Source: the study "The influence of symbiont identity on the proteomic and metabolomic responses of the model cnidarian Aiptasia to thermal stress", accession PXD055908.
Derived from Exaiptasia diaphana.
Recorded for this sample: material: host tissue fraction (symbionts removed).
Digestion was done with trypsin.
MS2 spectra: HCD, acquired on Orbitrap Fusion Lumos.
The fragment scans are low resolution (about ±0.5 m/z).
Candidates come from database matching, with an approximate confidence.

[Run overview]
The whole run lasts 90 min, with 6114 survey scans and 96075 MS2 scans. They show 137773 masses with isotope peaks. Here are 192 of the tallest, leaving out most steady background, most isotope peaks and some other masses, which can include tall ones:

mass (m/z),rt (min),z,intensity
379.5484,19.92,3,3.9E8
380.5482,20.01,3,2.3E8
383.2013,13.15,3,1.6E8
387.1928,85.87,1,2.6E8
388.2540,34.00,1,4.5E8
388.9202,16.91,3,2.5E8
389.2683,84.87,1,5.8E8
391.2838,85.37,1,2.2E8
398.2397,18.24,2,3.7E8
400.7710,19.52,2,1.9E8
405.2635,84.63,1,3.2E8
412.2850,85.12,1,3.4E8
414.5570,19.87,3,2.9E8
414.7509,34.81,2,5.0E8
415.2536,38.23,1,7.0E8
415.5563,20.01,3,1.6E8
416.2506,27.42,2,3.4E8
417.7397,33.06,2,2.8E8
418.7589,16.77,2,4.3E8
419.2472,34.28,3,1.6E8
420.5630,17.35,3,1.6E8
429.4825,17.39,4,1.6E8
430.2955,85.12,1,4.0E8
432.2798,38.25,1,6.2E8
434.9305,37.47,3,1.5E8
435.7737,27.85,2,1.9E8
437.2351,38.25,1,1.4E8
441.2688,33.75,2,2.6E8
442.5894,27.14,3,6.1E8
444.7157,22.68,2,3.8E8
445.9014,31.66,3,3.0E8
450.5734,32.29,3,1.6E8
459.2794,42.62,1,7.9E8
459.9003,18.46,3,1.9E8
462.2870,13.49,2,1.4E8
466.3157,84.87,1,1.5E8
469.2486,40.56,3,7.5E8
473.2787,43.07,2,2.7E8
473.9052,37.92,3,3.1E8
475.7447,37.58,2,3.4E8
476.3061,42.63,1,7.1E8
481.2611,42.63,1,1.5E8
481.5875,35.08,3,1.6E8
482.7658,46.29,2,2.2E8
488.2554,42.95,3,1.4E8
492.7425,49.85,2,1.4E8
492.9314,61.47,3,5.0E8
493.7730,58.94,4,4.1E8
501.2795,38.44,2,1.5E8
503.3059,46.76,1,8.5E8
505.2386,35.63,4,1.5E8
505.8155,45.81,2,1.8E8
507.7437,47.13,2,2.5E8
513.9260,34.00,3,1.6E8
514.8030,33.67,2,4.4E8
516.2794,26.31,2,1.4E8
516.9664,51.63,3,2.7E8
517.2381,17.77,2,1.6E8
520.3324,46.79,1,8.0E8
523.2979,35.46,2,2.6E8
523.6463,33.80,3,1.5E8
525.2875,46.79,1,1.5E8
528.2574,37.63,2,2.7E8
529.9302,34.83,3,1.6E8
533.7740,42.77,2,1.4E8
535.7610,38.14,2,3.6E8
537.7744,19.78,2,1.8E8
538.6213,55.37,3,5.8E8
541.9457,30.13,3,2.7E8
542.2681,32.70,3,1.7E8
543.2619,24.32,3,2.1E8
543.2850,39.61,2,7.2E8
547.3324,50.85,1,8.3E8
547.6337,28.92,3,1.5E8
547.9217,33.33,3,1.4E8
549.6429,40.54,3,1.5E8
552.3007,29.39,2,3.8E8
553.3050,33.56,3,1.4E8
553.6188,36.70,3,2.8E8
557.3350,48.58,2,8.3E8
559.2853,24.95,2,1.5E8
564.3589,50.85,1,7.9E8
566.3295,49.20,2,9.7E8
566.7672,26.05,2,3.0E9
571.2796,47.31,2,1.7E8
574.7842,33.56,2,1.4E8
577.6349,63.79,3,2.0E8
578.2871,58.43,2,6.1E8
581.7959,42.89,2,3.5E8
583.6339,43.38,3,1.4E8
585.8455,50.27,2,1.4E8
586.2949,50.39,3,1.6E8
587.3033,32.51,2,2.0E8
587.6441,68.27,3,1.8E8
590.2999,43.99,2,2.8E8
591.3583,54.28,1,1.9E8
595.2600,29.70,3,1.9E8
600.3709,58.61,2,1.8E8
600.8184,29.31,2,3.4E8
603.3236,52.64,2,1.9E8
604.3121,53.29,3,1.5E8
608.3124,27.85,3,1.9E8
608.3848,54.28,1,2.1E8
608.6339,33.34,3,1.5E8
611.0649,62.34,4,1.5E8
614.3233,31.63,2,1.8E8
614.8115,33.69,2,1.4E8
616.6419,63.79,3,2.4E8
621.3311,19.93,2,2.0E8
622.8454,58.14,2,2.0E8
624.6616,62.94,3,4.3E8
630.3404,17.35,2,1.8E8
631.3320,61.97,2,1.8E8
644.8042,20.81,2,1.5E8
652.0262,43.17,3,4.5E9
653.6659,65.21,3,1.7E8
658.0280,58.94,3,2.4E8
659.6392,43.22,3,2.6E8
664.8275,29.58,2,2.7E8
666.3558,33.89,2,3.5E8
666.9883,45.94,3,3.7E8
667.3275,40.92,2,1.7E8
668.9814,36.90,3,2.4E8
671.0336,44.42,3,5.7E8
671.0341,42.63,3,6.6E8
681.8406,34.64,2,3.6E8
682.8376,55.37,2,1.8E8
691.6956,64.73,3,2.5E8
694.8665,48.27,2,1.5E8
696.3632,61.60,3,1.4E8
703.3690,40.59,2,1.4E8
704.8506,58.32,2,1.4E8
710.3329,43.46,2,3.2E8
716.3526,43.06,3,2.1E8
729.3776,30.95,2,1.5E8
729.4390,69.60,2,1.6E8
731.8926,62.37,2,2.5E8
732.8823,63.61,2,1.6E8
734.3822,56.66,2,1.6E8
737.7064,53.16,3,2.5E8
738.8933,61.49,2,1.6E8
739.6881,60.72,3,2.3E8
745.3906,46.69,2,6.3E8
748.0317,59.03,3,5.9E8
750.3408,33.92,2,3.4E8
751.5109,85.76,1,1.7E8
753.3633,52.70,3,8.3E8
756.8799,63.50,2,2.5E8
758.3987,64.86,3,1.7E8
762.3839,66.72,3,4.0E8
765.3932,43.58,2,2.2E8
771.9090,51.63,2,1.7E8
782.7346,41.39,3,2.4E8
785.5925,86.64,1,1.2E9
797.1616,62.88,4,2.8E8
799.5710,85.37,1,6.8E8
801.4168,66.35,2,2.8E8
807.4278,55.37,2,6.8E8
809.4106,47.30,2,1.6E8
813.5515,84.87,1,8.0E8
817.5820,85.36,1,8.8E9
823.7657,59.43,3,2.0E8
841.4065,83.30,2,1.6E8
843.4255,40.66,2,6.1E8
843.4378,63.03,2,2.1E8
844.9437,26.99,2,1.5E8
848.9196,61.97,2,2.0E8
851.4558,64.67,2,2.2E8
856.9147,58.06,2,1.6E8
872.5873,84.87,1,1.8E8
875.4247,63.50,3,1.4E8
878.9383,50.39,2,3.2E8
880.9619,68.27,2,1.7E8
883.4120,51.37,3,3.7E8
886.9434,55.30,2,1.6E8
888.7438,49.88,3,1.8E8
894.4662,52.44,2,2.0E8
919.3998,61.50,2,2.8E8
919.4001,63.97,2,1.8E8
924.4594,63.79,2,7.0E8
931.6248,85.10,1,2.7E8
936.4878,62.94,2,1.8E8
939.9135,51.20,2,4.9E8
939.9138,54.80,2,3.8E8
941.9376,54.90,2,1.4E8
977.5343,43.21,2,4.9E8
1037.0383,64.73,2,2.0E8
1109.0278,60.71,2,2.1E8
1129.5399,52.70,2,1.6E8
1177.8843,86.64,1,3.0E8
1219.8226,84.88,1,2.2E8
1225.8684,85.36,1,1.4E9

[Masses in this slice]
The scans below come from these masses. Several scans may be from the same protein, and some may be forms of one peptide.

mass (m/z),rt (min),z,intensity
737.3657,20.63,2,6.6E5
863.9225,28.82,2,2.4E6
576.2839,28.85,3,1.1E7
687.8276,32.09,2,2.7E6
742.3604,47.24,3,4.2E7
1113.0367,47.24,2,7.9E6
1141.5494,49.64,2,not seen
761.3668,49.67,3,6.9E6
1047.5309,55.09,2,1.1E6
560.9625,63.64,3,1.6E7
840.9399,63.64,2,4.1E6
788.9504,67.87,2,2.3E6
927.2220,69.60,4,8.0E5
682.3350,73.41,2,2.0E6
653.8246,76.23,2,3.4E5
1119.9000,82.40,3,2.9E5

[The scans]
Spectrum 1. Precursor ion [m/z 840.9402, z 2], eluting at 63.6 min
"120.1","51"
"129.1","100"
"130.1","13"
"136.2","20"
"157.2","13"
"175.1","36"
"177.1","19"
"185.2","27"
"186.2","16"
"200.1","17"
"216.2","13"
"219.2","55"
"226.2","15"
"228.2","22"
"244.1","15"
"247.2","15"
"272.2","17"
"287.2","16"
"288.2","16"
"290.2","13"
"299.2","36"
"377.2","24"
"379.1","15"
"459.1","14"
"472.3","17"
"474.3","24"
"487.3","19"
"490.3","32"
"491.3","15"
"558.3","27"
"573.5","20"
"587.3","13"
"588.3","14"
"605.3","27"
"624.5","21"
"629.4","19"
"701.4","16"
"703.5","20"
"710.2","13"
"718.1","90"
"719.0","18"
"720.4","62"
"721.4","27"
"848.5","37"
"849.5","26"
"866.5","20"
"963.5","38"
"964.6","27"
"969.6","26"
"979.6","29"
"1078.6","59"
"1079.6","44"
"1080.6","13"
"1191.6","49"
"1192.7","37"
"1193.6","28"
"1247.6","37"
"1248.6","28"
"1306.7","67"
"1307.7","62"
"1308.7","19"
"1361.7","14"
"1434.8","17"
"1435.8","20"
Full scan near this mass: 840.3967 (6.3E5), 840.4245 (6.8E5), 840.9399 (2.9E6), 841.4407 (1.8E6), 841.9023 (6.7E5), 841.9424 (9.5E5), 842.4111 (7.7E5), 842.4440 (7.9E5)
Ion assignments: 175.1 y1 +R; 288.2 y2 +L; 474.3 y3 +W; 573.5 y4 +V; 701.4 y5 +Q; 848.5 y6 +F; 963.5 y7 +D; 1078.6 y8 +D; 1191.6 y9 +L; 1306.7 y10 +D; 1434.8 y11 +K; 718.1 y11(2+); 247.2 b2 +FV; 490.3 b4 +KD; 157.2 y1-H2O; 472.3 b4-H2O; 219.2 a2; 964.6 y7 isotope; 1079.6 y8 isotope; 1192.7 y9 isotope; 1307.7 y10 isotope
Suggested sequence: FVKDLDDFQVWLR 99%
From: Spectrin beta chain (A0A913X4F3)

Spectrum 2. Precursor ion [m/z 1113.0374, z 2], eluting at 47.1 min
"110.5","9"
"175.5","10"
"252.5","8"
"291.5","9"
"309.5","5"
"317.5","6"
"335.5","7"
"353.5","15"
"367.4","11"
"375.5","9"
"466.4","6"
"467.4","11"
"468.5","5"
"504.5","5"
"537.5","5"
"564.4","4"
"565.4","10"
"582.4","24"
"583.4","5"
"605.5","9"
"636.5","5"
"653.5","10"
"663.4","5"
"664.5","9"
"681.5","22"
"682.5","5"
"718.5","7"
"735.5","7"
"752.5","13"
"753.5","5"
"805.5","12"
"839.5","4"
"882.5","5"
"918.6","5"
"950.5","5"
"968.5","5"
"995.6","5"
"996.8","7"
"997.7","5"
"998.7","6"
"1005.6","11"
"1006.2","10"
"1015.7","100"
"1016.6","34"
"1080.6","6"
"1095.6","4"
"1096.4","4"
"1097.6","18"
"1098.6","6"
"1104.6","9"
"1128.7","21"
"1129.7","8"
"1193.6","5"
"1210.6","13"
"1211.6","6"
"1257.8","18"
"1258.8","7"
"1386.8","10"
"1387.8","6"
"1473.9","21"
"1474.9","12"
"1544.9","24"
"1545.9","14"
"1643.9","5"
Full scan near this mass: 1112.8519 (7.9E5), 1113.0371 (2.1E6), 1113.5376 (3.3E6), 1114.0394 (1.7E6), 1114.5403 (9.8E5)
Ion assignments: 375.5 y3 +AER; 504.5 y4 +E; 605.5 y5 +T; 718.5 y6 +L; 805.5 y7 +S; 918.6 y8 +L; 1015.7 y9 +P; 1128.7 y10 +I; 1257.8 y11 +E; 1386.8 y12 +E; 1473.9 y13 +S; 1544.9 y14 +A; 1643.9 y15 +V; 1005.6 y18(2+) +HND; 467.4 b4; 582.4 b5 +D; 681.5 b6 +V; 752.5 b7 +A; 839.5 b8 +S; 968.5 b9 +E; 1097.6 b10 +E; 1210.6 b11 +I; 998.7 y9-NH3; 564.4 b5-H2O; 663.4 b6-H2O; 664.5 b6-NH3; 735.5 b7-NH3; 950.5 b9-H2O; 1080.6 b10-NH3; 1193.6 b11-NH3; 653.5 a6; 583.4 b5 isotope; 682.5 b6 isotope; 753.5 b7 isotope; 1016.6 y9 isotope; 1098.6 b10 isotope; 1129.7 y10 isotope; 1211.6 b11 isotope; 1258.8 y11 isotope; 1387.8 y12 isotope; 1474.9 y13 isotope; 1545.9 y14 isotope
Suggested sequence: NTHNDVASEEIPLSLTEAER 99%
From: Spectrin beta chain (A0A913X4F3)

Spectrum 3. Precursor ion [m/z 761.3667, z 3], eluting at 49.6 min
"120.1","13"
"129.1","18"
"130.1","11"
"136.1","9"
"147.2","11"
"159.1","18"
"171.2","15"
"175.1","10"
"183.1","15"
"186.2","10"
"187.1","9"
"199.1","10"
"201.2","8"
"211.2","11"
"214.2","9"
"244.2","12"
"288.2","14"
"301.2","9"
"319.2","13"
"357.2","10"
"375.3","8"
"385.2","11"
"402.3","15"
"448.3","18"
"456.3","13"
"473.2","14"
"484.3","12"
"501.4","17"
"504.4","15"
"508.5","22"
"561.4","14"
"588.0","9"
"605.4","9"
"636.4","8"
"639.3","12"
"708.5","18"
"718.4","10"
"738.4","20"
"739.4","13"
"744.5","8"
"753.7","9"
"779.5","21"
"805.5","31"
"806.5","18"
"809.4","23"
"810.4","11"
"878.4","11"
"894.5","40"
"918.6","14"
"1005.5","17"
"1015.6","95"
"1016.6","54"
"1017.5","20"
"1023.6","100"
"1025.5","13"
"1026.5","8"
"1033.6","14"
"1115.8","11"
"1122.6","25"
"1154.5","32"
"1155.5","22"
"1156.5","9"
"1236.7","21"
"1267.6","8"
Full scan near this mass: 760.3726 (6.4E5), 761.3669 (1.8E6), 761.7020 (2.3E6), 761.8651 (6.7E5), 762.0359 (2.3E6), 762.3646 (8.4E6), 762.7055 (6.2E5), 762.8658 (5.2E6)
Relative to scan 2, this peptide measures about 57.02 Da heavier. Recurring here: that scan's y3, y5, y6, y7, y8 and y9. Shifted by that mass: that scan's b5 to 639.3, b6 to 738.4, b7 to 809.4, b9 to 1025.5, b10 to 1154.5.
Ion assignments: 175.1 y1 +R; 375.3 y3 +AE; 605.4 y5 +TE; 718.4 y6 +L; 805.5 y7 +S; 918.6 y8 +L; 1015.6 y9 +P; 508.5 y9(2+); 639.3 b5; 738.4 b6 +V; 809.4 b7 +A; 1025.5 b9 +SE; 1154.5 b10 +E; 1267.6 b11 +I; 199.1 b2-NH3; 878.4 b8-H2O; 504.4 y4 or b9-H2O(2+); 806.5 y7 isotope; 810.4 b7 isotope; 1016.6 y9 isotope; 1026.5 b9 isotope; 1155.5 b10 isotope
Suggested sequence: NTH(cam)NDVASEEIPLSLTEAER 60% or (cam)-NTHNDVASEEIPLSLTEAER 5% or NTHND(cam)VASEEIPLSLTEAER 5% or something unlisted 30%
From: Spectrin beta chain (A0A913X4F3), if the peptide is right

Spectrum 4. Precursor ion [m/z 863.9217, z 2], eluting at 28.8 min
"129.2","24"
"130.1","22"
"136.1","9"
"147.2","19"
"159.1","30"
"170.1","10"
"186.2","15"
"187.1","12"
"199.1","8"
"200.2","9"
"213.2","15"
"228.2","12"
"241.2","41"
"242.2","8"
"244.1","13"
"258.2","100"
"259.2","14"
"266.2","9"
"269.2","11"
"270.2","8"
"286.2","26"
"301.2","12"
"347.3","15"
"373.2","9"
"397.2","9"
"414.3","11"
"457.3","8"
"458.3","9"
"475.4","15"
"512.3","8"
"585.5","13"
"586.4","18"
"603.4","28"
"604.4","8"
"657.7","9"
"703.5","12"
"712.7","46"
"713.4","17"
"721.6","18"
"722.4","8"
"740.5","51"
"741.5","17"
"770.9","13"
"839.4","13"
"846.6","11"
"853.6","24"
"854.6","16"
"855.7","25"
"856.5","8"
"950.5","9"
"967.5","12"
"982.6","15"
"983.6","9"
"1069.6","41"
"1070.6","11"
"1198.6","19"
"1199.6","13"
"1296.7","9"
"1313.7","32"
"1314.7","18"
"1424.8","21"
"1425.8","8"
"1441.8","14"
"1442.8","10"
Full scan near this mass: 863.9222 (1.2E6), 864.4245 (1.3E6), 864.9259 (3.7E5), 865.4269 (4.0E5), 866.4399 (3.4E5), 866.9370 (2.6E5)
Ion assignments: 147.2 y1 +K; 347.3 y3 +SL; 475.4 y4 +Q; 603.4 y5 +Q; 740.5 y6 +H; 853.6 y7 +L; 982.6 y8 +E; 1069.6 y9 +S; 1198.6 y10 +E; 1313.7 y11 +D; 657.7 y11(2+); 1441.8 y12 +Q; 721.6 y12(2+); 770.9 y13(2+) +V; 286.2 b2 +WV; 414.3 b3 +Q; 129.2 y1-H2O; 457.3 y4-H2O; 458.3 y4-NH3; 585.5 y5-H2O; 586.4 y5-NH3; 1424.8 y12-NH3; 712.7 y12-H2O(2+); 397.2 b3-NH3; 512.3 b4-NH3; 258.2 a2; 604.4 y5 isotope; 741.5 y6 isotope; 854.6 y7 isotope; 983.6 y8 isotope; 1070.6 y9 isotope; 1199.6 y10 isotope; 1314.7 y11 isotope; 1425.8 y12-NH3 isotope; 1442.8 y12 isotope
Suggested sequence: WVQDESELHQQSLK 99%
From: Spectrin beta chain (A0A913X4F3)

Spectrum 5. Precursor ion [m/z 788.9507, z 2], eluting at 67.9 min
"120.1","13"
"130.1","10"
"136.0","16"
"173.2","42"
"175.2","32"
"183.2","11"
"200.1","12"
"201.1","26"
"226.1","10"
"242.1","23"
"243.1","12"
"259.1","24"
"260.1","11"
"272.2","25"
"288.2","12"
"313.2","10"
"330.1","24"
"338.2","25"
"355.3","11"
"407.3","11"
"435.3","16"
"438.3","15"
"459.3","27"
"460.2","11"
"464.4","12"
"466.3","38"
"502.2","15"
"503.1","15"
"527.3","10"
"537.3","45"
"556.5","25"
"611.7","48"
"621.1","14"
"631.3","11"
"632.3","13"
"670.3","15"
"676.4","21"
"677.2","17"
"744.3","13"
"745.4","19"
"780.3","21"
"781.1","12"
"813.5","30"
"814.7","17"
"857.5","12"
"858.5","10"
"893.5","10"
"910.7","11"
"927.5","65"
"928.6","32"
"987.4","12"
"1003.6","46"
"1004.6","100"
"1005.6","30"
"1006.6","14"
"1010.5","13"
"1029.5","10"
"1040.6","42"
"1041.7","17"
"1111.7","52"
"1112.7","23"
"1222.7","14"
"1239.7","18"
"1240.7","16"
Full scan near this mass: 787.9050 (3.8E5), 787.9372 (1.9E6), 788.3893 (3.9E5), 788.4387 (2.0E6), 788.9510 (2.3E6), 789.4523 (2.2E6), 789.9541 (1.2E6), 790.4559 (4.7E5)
Ion assignments: 175.2 y1 +R; 288.2 y2 +I; 435.3 y3 +F; 676.4 y5 +QL; 813.5 y6 +H; 407.3 y6(2+); 927.5 y7 +N; 464.4 y7(2+); 1040.6 y8 +L; 1111.7 y9 +A; 556.5 y9(2+); 1239.7 y10 +Q; 338.2 b3 +(pyro)-QLI; 466.3 b4 +Q; 537.3 b5 +A; 1029.5 b9; 1222.7 y10-NH3; 438.3 a4; 780.3 p-H2O(2+); 120.1 imm(F); 814.7 y6 isotope; 928.6 y7 isotope; 1041.7 y8 isotope; 1112.7 y9 isotope; 1240.7 y10 isotope
Suggested sequence: (pyro)-QLIQALNHQLFIR 99%
From: Spectrin beta chain (A0A913X4F3)

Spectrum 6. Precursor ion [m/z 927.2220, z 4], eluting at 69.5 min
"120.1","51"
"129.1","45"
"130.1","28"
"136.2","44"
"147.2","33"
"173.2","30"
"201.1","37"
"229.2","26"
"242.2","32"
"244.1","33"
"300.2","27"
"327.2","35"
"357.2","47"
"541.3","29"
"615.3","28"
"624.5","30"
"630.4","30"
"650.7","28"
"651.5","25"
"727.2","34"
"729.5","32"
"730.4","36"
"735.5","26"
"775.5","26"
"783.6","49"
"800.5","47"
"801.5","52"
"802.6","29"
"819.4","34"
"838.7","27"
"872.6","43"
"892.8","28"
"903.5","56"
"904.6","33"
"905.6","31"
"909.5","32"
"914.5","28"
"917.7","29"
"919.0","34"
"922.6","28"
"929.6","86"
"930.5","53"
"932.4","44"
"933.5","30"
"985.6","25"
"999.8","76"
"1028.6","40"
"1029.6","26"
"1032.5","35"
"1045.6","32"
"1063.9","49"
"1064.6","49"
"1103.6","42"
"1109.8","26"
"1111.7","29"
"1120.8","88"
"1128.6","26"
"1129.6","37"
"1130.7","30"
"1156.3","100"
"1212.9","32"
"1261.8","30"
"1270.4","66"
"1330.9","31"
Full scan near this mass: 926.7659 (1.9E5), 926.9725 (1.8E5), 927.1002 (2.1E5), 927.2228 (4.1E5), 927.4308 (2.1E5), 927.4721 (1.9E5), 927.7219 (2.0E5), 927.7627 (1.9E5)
Ion assignments: 147.2 y1 +K; 630.4 y5; 729.5 y6 +V; 800.5 y7 +A; 929.6 y8 +E; 1028.6 y9 +V; 1129.6 y10 +T; 1109.8 y20(2+); 1330.9 y24(2+); 819.4 b7; 932.4 b8 +L; 1045.6 b9 +L; 129.1 y1-H2O; 242.2 y2-H2O; 1111.7 y10-H2O or b30(3+); 120.1 imm(F); 930.5 y8 isotope; 933.5 b8 isotope; 1029.6 y9 isotope; 1130.7 y10 isotope
Suggested sequence: DSKQC(cam)EALLGQQELFLSKEENGATVEAVQELIK picked at isotope +1 98%
From: Spectrin beta chain (A0A913X4F3)

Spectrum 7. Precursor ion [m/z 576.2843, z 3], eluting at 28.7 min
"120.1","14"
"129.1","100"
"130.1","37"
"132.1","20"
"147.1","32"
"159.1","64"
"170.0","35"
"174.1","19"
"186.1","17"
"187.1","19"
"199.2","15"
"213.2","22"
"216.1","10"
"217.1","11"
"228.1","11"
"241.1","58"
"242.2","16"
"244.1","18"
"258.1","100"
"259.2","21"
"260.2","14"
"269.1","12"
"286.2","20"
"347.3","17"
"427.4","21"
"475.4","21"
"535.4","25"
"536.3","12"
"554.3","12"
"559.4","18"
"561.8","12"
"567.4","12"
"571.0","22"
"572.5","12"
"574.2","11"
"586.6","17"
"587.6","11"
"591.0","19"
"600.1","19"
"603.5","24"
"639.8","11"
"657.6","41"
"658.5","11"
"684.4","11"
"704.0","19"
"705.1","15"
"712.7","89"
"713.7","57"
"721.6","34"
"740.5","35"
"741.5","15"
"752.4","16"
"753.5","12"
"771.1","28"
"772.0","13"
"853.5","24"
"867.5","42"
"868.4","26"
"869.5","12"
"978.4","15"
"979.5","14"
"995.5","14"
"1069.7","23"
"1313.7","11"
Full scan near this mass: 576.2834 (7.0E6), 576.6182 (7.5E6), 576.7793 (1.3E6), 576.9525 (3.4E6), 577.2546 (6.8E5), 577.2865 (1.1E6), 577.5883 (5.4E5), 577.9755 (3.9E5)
Same neutral mass as scan 4, at another charge and at about the same time. Recurring here: that scan's y5, y6, y7, y9, y11, y11(2+), y12(2+) and y13(2+).
Ion assignments: 147.1 y1 +K; 260.2 y2 +L; 347.3 y3 +S; 174.1 y3(2+); 475.4 y4 +Q; 603.5 y5 +Q; 740.5 y6 +H; 853.5 y7 +L; 427.4 y7(2+); 1069.7 y9 +SE; 535.4 y9(2+); 600.1 y10(2+) +E; 1313.7 y11 +D; 657.6 y11(2+); 721.6 y12(2+) +Q; 771.1 y13(2+) +V; 286.2 b2 +WV; 129.1 y1-H2O; 591.0 y10-H2O(2+); 258.1 a2; 159.1 imm(W); 741.5 y6 isotope
Suggested sequence: WVQDESELHQQSLK 99%
From: Spectrin beta chain (A0A913X4F3)

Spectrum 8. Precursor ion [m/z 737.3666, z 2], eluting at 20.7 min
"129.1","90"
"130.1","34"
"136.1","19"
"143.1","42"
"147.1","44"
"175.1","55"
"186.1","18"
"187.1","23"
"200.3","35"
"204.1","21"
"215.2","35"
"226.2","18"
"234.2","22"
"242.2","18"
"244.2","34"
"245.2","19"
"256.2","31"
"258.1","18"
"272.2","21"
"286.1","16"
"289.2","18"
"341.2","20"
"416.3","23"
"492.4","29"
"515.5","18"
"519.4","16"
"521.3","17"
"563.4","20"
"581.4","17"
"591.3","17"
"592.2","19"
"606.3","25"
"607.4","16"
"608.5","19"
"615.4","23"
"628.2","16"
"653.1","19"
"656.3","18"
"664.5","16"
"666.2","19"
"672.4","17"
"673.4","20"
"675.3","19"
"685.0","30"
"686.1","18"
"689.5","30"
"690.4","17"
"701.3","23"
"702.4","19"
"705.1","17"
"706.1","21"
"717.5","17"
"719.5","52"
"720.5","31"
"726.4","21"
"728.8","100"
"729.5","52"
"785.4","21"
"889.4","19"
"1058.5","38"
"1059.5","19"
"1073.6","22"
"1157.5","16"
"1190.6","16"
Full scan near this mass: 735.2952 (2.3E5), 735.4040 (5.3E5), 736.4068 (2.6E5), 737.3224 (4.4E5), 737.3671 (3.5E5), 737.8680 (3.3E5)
Ion assignments: 175.1 y1 +R; 416.3 y3 +LQ; 689.5 y6 +SGE; 889.4 y8 +AE; 1073.6 y10 +AL; 272.2 b2 +RD; 656.3 b6; 785.4 b7 +E; 1058.5 b10 +SGE; 129.1 a1; 244.2 a2; 728.8 p-H2O(2+); 690.4 y6 isotope; 1059.5 b10 isotope
Suggested sequence: RDEALAESGELQR 99%
From: Spectrin beta chain (A0A913X4F3)

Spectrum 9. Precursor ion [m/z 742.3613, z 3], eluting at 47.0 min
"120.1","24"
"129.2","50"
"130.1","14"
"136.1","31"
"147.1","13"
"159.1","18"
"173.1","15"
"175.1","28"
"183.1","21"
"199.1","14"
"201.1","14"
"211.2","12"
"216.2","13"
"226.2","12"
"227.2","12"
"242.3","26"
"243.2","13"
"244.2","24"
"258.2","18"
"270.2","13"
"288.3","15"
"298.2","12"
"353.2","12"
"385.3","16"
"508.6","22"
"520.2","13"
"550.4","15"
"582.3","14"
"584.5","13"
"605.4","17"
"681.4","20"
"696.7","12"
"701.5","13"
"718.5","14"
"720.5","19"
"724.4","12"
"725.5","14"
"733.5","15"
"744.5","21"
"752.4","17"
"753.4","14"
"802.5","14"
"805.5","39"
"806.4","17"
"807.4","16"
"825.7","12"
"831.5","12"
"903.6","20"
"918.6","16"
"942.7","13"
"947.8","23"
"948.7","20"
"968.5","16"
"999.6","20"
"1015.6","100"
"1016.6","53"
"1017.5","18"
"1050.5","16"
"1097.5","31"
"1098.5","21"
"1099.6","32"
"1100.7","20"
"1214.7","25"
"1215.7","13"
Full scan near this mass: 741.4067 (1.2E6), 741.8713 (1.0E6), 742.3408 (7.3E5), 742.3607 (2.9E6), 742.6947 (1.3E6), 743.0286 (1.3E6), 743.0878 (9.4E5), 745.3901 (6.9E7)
The same neutral mass as scan 2, at another charge and at about the same time. Shared peaks include that scan's b7, b9, b10, y5, y6, y7, y8 and y9.
Ion assignments: 175.1 y1 +R; 605.4 y5; 718.5 y6 +L; 805.5 y7 +S; 918.6 y8 +L; 1015.6 y9 +P; 508.6 y9(2+); 216.2 b2 +NT; 353.2 b3 +H; 582.3 b5 +ND; 681.4 b6 +V; 752.4 b7 +A; 968.5 b9 +SE; 1097.5 b10 +E; 199.1 b2-NH3; 724.4 a7; 806.4 y7 isotope; 1016.6 y9 isotope; 1098.5 b10 isotope
Suggested sequence: NTHNDVASEEIPLSLTEAER 99%
From: Spectrin beta chain (A0A913X4F3)

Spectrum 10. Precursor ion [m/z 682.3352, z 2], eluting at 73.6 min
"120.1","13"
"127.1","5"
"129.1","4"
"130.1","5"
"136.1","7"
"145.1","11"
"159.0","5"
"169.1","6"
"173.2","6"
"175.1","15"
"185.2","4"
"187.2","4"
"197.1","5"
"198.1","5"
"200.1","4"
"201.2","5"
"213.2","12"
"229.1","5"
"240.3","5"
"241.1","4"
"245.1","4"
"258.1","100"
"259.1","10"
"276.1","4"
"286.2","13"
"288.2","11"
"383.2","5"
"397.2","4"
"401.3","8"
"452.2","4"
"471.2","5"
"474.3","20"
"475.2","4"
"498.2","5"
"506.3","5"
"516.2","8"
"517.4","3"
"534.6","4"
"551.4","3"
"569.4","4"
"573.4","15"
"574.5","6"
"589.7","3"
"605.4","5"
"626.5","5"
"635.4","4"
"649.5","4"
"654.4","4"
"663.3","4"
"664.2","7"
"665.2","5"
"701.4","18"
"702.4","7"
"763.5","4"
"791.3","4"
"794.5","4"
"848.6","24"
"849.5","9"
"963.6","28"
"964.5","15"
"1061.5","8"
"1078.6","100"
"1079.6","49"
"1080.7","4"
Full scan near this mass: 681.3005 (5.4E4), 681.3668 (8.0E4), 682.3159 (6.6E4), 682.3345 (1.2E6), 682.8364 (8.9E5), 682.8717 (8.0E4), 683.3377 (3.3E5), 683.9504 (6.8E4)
Compared with scan 1, this peptide measures about 317.21 Da lighter. Recurring here: that scan's y1, y2, y3, y4, y5, y6, y7 and y8. Shifted by that mass: scan 1's b4 to 173.2 (b1 here).
Ion assignments: 175.1 y1 +R; 288.2 y2 +L; 474.3 y3 +W; 573.4 y4 +V; 701.4 y5 +Q; 848.6 y6 +F; 963.6 y7 +D; 1078.6 y8 +D; 173.2 b1 +(cam)-D; 286.2 b2 +L; 401.3 b3 +D; 516.2 b4 +D; 663.3 b5 +F; 791.3 b6 +Q; 1061.5 y8-NH3; 383.2 b3-H2O; 498.2 b4-H2O; 145.1 a1; 258.1 a2; 635.4 a5; 120.1 imm(F); 475.2 y3 isotope; 517.4 b4 isotope; 574.5 y4 isotope; 702.4 y5 isotope; 849.5 y6 isotope; 964.5 y7 isotope; 1079.6 y8 isotope
Suggested sequence: (cam)-DLDDFQVWLR 55% or D(cam)LDDFQVWLR 30% or something unlisted 15%
From: Spectrin beta chain (A0A913X4F3)

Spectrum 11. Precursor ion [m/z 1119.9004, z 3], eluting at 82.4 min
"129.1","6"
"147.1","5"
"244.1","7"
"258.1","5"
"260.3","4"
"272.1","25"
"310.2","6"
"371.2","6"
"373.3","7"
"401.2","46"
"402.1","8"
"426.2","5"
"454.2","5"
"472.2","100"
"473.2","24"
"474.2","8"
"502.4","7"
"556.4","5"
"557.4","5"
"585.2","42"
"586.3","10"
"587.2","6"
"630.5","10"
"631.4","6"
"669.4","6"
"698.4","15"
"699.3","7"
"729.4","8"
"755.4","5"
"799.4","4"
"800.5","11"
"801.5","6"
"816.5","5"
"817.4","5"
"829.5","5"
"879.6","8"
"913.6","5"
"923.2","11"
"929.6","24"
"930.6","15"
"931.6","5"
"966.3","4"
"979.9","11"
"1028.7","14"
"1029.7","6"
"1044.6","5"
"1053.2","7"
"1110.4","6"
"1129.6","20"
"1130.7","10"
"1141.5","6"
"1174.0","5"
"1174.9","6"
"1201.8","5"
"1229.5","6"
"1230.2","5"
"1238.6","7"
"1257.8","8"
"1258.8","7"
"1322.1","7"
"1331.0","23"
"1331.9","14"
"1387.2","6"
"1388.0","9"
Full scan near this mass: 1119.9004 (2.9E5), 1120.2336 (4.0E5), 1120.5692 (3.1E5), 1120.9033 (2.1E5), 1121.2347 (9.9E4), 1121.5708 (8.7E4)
Ion assignments: 147.1 y1 +K; 260.3 y2 +I; 373.3 y3 +L; 502.4 y4 +E; 630.5 y5 +Q; 729.4 y6 +V; 800.5 y7 +A; 929.6 y8 +E; 1028.7 y9 +V; 1129.6 y10 +T; 1257.8 y12 +GA; 879.6 y16(2+); 923.2 y17(2+) +S; 979.9 y18(2+) +L; 1053.2 y19(2+) +F; 1331.0 y24(2+); 272.1 b2 +(pyro)-QC(cam); 401.2 b3 +E; 472.2 b4 +A; 585.2 b5 +L; 698.4 b6 +L; 755.4 b7 +G; 129.1 y1-H2O; 454.2 b4-H2O; 244.1 a2; 402.1 b3 isotope; 473.2 b4 isotope; 586.3 b5 isotope; 699.3 b6 isotope; 801.5 y7 isotope; 930.6 y8 isotope; 1029.7 y9 isotope; 1130.7 y10 isotope; 1258.8 y12 isotope
Suggested sequence: (pyro)-QC(cam)EALLGQQELFLSKEENGATVEAVQELIK 99%
From: Spectrin beta chain (A0A913X4F3)

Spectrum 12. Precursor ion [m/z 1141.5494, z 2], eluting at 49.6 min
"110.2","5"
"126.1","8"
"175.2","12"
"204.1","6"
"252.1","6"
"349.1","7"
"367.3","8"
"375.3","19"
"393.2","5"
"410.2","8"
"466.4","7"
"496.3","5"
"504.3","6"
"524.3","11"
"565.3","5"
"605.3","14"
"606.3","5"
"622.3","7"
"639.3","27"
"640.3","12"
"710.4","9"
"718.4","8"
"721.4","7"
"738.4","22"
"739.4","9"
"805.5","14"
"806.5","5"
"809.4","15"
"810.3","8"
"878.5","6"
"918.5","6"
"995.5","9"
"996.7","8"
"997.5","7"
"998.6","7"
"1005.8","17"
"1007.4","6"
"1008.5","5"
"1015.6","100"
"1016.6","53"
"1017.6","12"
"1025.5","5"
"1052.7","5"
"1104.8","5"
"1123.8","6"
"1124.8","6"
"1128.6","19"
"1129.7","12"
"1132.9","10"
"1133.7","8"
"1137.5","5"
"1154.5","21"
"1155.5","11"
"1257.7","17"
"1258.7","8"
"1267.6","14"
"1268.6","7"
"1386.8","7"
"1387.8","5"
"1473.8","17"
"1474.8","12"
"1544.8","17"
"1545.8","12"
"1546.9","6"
Relative to scan 9, the neutral mass is about 57.02 Da heavier. The peaks in common include scan 9's y1, y5, y6, y7, y8 and y9. Shifted by that mass: scan 9's b3 to 410.2, b5 to 639.3, b6 to 738.4, b7 to 809.4, b9 to 1025.5.
Ion assignments: 175.2 y1 +R; 375.3 y3 +AE; 504.3 y4 +E; 605.3 y5 +T; 718.4 y6 +L; 805.5 y7 +S; 918.5 y8 +L; 1015.6 y9 +P; 1128.6 y10 +I; 1257.7 y11 +E; 1386.8 y12 +E; 1473.8 y13 +S; 1544.8 y14 +A; 1005.8 y18(2+); 410.2 b3 +(cam)-NTH; 524.3 b4 +N; 639.3 b5 +D; 738.4 b6 +V; 809.4 b7 +A; 1025.5 b9 +SE; 1154.5 b10 +E; 1267.6 b11 +I; 998.6 y9-NH3; 393.2 b3-NH3; 622.3 b5-NH3; 721.4 b6-NH3; 878.5 b8-H2O; 1007.4 b9-H2O; 1137.5 b10-NH3; 496.3 a4; 710.4 a6; 1132.9 p-H2O(2+); 110.2 imm(H); 606.3 y5 isotope; 640.3 b5 isotope; 739.4 b6 isotope; 806.5 y7 isotope; 810.3 b7 isotope; 1016.6 y9 isotope; 1129.7 y10 isotope; 1155.5 b10 isotope; 1258.7 y11 isotope; 1268.6 b11 isotope; 1387.8 y12 isotope; 1474.8 y13 isotope; 1545.8 y14 isotope
Suggested sequence: (cam)-NTHNDVASEEIPLSLTEAER 50% or NTH(cam)NDVASEEIPLSLTEAER 20% or something unlisted 30%
From: Spectrin beta chain (A0A913X4F3), if the peptide is right

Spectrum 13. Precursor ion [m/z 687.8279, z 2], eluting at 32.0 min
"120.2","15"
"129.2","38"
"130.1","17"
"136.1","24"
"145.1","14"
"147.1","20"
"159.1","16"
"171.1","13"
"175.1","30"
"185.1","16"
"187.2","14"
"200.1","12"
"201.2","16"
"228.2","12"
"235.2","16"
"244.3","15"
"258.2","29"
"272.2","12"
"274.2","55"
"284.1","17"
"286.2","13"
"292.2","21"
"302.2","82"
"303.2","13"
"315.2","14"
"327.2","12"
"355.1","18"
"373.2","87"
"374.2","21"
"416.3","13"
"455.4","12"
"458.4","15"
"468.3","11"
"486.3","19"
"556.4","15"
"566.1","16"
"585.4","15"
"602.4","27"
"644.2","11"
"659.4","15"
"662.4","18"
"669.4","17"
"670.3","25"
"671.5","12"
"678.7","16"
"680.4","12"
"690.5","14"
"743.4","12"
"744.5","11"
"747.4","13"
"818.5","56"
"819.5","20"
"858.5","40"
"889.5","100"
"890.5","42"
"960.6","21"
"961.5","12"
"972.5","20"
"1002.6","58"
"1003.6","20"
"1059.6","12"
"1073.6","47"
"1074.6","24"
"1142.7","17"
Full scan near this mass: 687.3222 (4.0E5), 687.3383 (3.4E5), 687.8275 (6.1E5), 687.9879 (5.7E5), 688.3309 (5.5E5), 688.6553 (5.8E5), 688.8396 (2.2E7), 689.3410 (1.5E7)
Ion assignments: 175.1 y1 +R; 416.3 y3 +LQ; 602.4 y5 +GE; 818.5 y7 +ES; 889.5 y8 +A; 1002.6 y9 +L; 1073.6 y10 +A; 302.2 b2 +(cam)-DE; 373.2 b3 +A; 486.3 b4 +L; 284.1 b2-H2O; 468.3 b4-H2O; 145.1 a1; 274.2 a2; 458.4 a4; 374.2 b3 isotope; 819.5 y7 isotope; 890.5 y8 isotope; 1003.6 y9 isotope; 1074.6 y10 isotope
Suggested sequence: (cam)-DEALAESGELQR 30% or DE(cam)ALAESGELQR 30% or D(cam)EALAESGELQR 15% or something unlisted 25%
From: Spectrin beta chain (A0A913X4F3), if the peptide is right

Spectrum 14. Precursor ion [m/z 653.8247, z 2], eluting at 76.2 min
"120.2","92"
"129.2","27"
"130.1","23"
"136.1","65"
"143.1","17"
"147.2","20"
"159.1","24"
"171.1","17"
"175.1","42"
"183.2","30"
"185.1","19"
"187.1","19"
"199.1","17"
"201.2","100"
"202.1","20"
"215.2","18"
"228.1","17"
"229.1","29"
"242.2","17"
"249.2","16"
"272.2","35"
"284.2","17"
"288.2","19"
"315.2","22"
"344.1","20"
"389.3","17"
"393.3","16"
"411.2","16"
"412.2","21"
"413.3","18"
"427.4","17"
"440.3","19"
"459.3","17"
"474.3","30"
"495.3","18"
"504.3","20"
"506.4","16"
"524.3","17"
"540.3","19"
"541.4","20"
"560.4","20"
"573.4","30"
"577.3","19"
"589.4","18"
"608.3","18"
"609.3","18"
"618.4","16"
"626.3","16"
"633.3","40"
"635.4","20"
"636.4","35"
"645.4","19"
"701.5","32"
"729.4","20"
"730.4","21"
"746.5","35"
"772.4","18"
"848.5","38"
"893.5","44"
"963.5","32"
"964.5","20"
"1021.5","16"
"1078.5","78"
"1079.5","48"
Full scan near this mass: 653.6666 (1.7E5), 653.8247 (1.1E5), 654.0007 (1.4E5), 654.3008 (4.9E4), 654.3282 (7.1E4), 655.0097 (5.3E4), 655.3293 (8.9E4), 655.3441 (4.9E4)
Relative to scan 1, this peptide measures about 374.23 Da lighter. The peaks in common include scan 1's y1, y2, y3, y4, y5, y6, y7 and y8.
Ion assignments: 175.1 y1 +R; 288.2 y2 +L; 474.3 y3 +W; 573.4 y4 +V; 701.5 y5 +Q; 848.5 y6 +F; 963.5 y7 +D; 1078.5 y8 +D; 229.1 b2 +DL; 344.1 b3 +D; 459.3 b4 +D; 201.2 a2; 120.2 imm(F); 159.1 imm(W); 964.5 y7 isotope; 1079.5 y8 isotope
Suggested sequence: DLDDFQVWLR 99%
From: Spectrin beta chain (A0A913X4F3)

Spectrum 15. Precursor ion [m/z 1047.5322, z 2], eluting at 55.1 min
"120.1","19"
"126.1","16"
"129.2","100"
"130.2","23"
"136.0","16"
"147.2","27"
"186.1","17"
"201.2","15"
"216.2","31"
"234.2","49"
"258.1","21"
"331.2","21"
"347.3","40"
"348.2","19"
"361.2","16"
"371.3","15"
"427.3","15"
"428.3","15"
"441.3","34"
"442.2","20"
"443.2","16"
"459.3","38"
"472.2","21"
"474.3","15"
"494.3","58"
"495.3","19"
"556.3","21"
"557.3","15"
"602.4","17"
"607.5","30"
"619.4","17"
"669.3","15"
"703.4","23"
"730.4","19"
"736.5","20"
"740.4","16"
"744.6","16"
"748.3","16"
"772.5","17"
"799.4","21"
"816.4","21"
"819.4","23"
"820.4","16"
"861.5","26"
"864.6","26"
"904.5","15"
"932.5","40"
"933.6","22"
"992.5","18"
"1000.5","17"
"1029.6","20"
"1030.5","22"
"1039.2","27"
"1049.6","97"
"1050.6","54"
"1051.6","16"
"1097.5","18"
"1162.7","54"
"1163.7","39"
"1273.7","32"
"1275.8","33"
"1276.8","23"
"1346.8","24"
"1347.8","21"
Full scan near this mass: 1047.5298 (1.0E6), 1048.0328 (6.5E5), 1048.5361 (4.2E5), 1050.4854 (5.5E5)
Ion assignments: 147.2 y1 +K; 234.2 y2 +S; 347.3 y3 +L; 494.3 y4 +F; 607.5 y5 +L; 736.5 y6 +E; 864.6 y7 +Q; 992.5 y8 +Q; 1049.6 y9 +G; 1162.7 y10 +L; 1275.8 y11 +L; 1346.8 y12 +A; 331.2 b3 +DSK; 459.3 b4 +Q; 619.4 b5 +C(cam); 748.3 b6 +E; 819.4 b7 +A; 932.5 b8 +L; 744.6 b13(2+); 129.2 y1-H2O; 216.2 y2-H2O; 441.3 b4-H2O; 602.4 b5-NH3; 730.4 b6-H2O; 904.5 a8; 120.1 imm(F); 495.3 y4 isotope; 820.4 b7 isotope; 933.6 b8 isotope; 1050.6 y9 isotope; 1163.7 y10 isotope; 1276.8 y11 isotope; 1347.8 y12 isotope
Suggested sequence: DSKQC(cam)EALLGQQELFLSK 99%
From: Spectrin beta chain (A0A913X4F3)

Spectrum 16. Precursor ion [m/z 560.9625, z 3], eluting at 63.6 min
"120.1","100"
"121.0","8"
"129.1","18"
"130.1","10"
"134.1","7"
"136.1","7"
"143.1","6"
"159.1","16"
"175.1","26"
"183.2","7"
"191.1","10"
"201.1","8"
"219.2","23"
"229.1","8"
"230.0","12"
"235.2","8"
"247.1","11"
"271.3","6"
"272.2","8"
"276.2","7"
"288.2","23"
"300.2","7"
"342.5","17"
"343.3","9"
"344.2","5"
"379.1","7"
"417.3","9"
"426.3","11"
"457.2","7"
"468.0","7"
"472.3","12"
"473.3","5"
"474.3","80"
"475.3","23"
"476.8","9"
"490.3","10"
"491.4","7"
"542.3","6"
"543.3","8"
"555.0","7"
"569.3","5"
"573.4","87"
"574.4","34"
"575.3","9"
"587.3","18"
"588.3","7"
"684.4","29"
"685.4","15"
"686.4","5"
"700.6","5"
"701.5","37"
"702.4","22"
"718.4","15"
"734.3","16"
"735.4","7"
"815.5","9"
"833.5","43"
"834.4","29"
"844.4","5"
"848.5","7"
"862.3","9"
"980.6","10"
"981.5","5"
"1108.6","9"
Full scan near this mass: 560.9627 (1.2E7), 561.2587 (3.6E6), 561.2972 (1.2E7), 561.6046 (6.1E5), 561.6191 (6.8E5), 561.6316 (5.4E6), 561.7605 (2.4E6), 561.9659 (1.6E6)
The same neutral mass as scan 1, in a different charge state and at about the same time. Recurring here: that scan's b2, b4, y1, y2, y3, y4, y5 and y6.
Ion assignments: 175.1 y1 +R; 288.2 y2 +L; 474.3 y3 +W; 573.4 y4 +V; 701.5 y5 +Q; 848.5 y6 +F; 247.1 b2 +FV; 490.3 b4 +KD; 718.4 b6 +LD; 833.5 b7 +D; 417.3 b7(2+); 980.6 b8 +F; 1108.6 b9 +Q; 271.3 y2-NH3; 457.2 y3-NH3; 684.4 y5-NH3; 587.3 y9-H2O(2+); 229.1 b2-H2O; 472.3 b4-H2O; 219.2 a2; 120.1 imm(F); 159.1 imm(W); 475.3 y3 isotope; 574.4 y4 isotope; 685.4 y5-NH3 isotope; 702.4 y5 isotope; 834.4 b7 isotope; 981.5 b8 isotope
Suggested sequence: FVKDLDDFQVWLR 99%
From: Spectrin beta chain (A0A913X4F3)

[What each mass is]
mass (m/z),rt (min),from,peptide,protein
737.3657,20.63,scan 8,RDEALAESGELQR,Spectrin beta chain (A0A913X4F3)
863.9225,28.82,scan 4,WVQDESELHQQSLK,Spectrin beta chain (A0A913X4F3)
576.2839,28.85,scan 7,WVQDESELHQQSLK,Spectrin beta chain (A0A913X4F3)
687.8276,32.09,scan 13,(cam)-DEALAESGELQR (only a guess),"Spectrin beta chain (A0A913X4F3), if the peptide is right"
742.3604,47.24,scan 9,NTHNDVASEEIPLSLTEAER,Spectrin beta chain (A0A913X4F3)
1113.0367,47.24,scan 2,NTHNDVASEEIPLSLTEAER,Spectrin beta chain (A0A913X4F3)
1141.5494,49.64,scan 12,(cam)-NTHNDVASEEIPLSLTEAER (uncertain),"Spectrin beta chain (A0A913X4F3), if the peptide is right"
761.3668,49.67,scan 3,NTH(cam)NDVASEEIPLSLTEAER (uncertain),"Spectrin beta chain (A0A913X4F3), if the peptide is right"
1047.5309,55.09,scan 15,DSKQC(cam)EALLGQQELFLSK,Spectrin beta chain (A0A913X4F3)
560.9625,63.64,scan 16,FVKDLDDFQVWLR,Spectrin beta chain (A0A913X4F3)
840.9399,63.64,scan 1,FVKDLDDFQVWLR,Spectrin beta chain (A0A913X4F3)
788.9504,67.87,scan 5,(pyro)-QLIQALNHQLFIR,Spectrin beta chain (A0A913X4F3)
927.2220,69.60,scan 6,DSKQC(cam)EALLGQQELFLSKEENGATVEAVQELIK picked at isotope +1,Spectrin beta chain (A0A913X4F3)
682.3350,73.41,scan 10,(cam)-DLDDFQVWLR (site uncertain),Spectrin beta chain (A0A913X4F3)
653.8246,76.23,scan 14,DLDDFQVWLR,Spectrin beta chain (A0A913X4F3)
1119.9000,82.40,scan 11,(pyro)-QC(cam)EALLGQQELFLSKEENGATVEAVQELIK,Spectrin beta chain (A0A913X4F3)

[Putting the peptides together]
- Scans 1, 2, 4, 5, 6, 7, 8, 9, 10, 11, 14, 15 and 16: 9 peptides of Spectrin beta chain (A0A913X4F3). These scans cover residues 1099-1144, 1173-1186 and 1209-1254 of its 2353 residues. Scans 3, 12 and 13 may belong here too.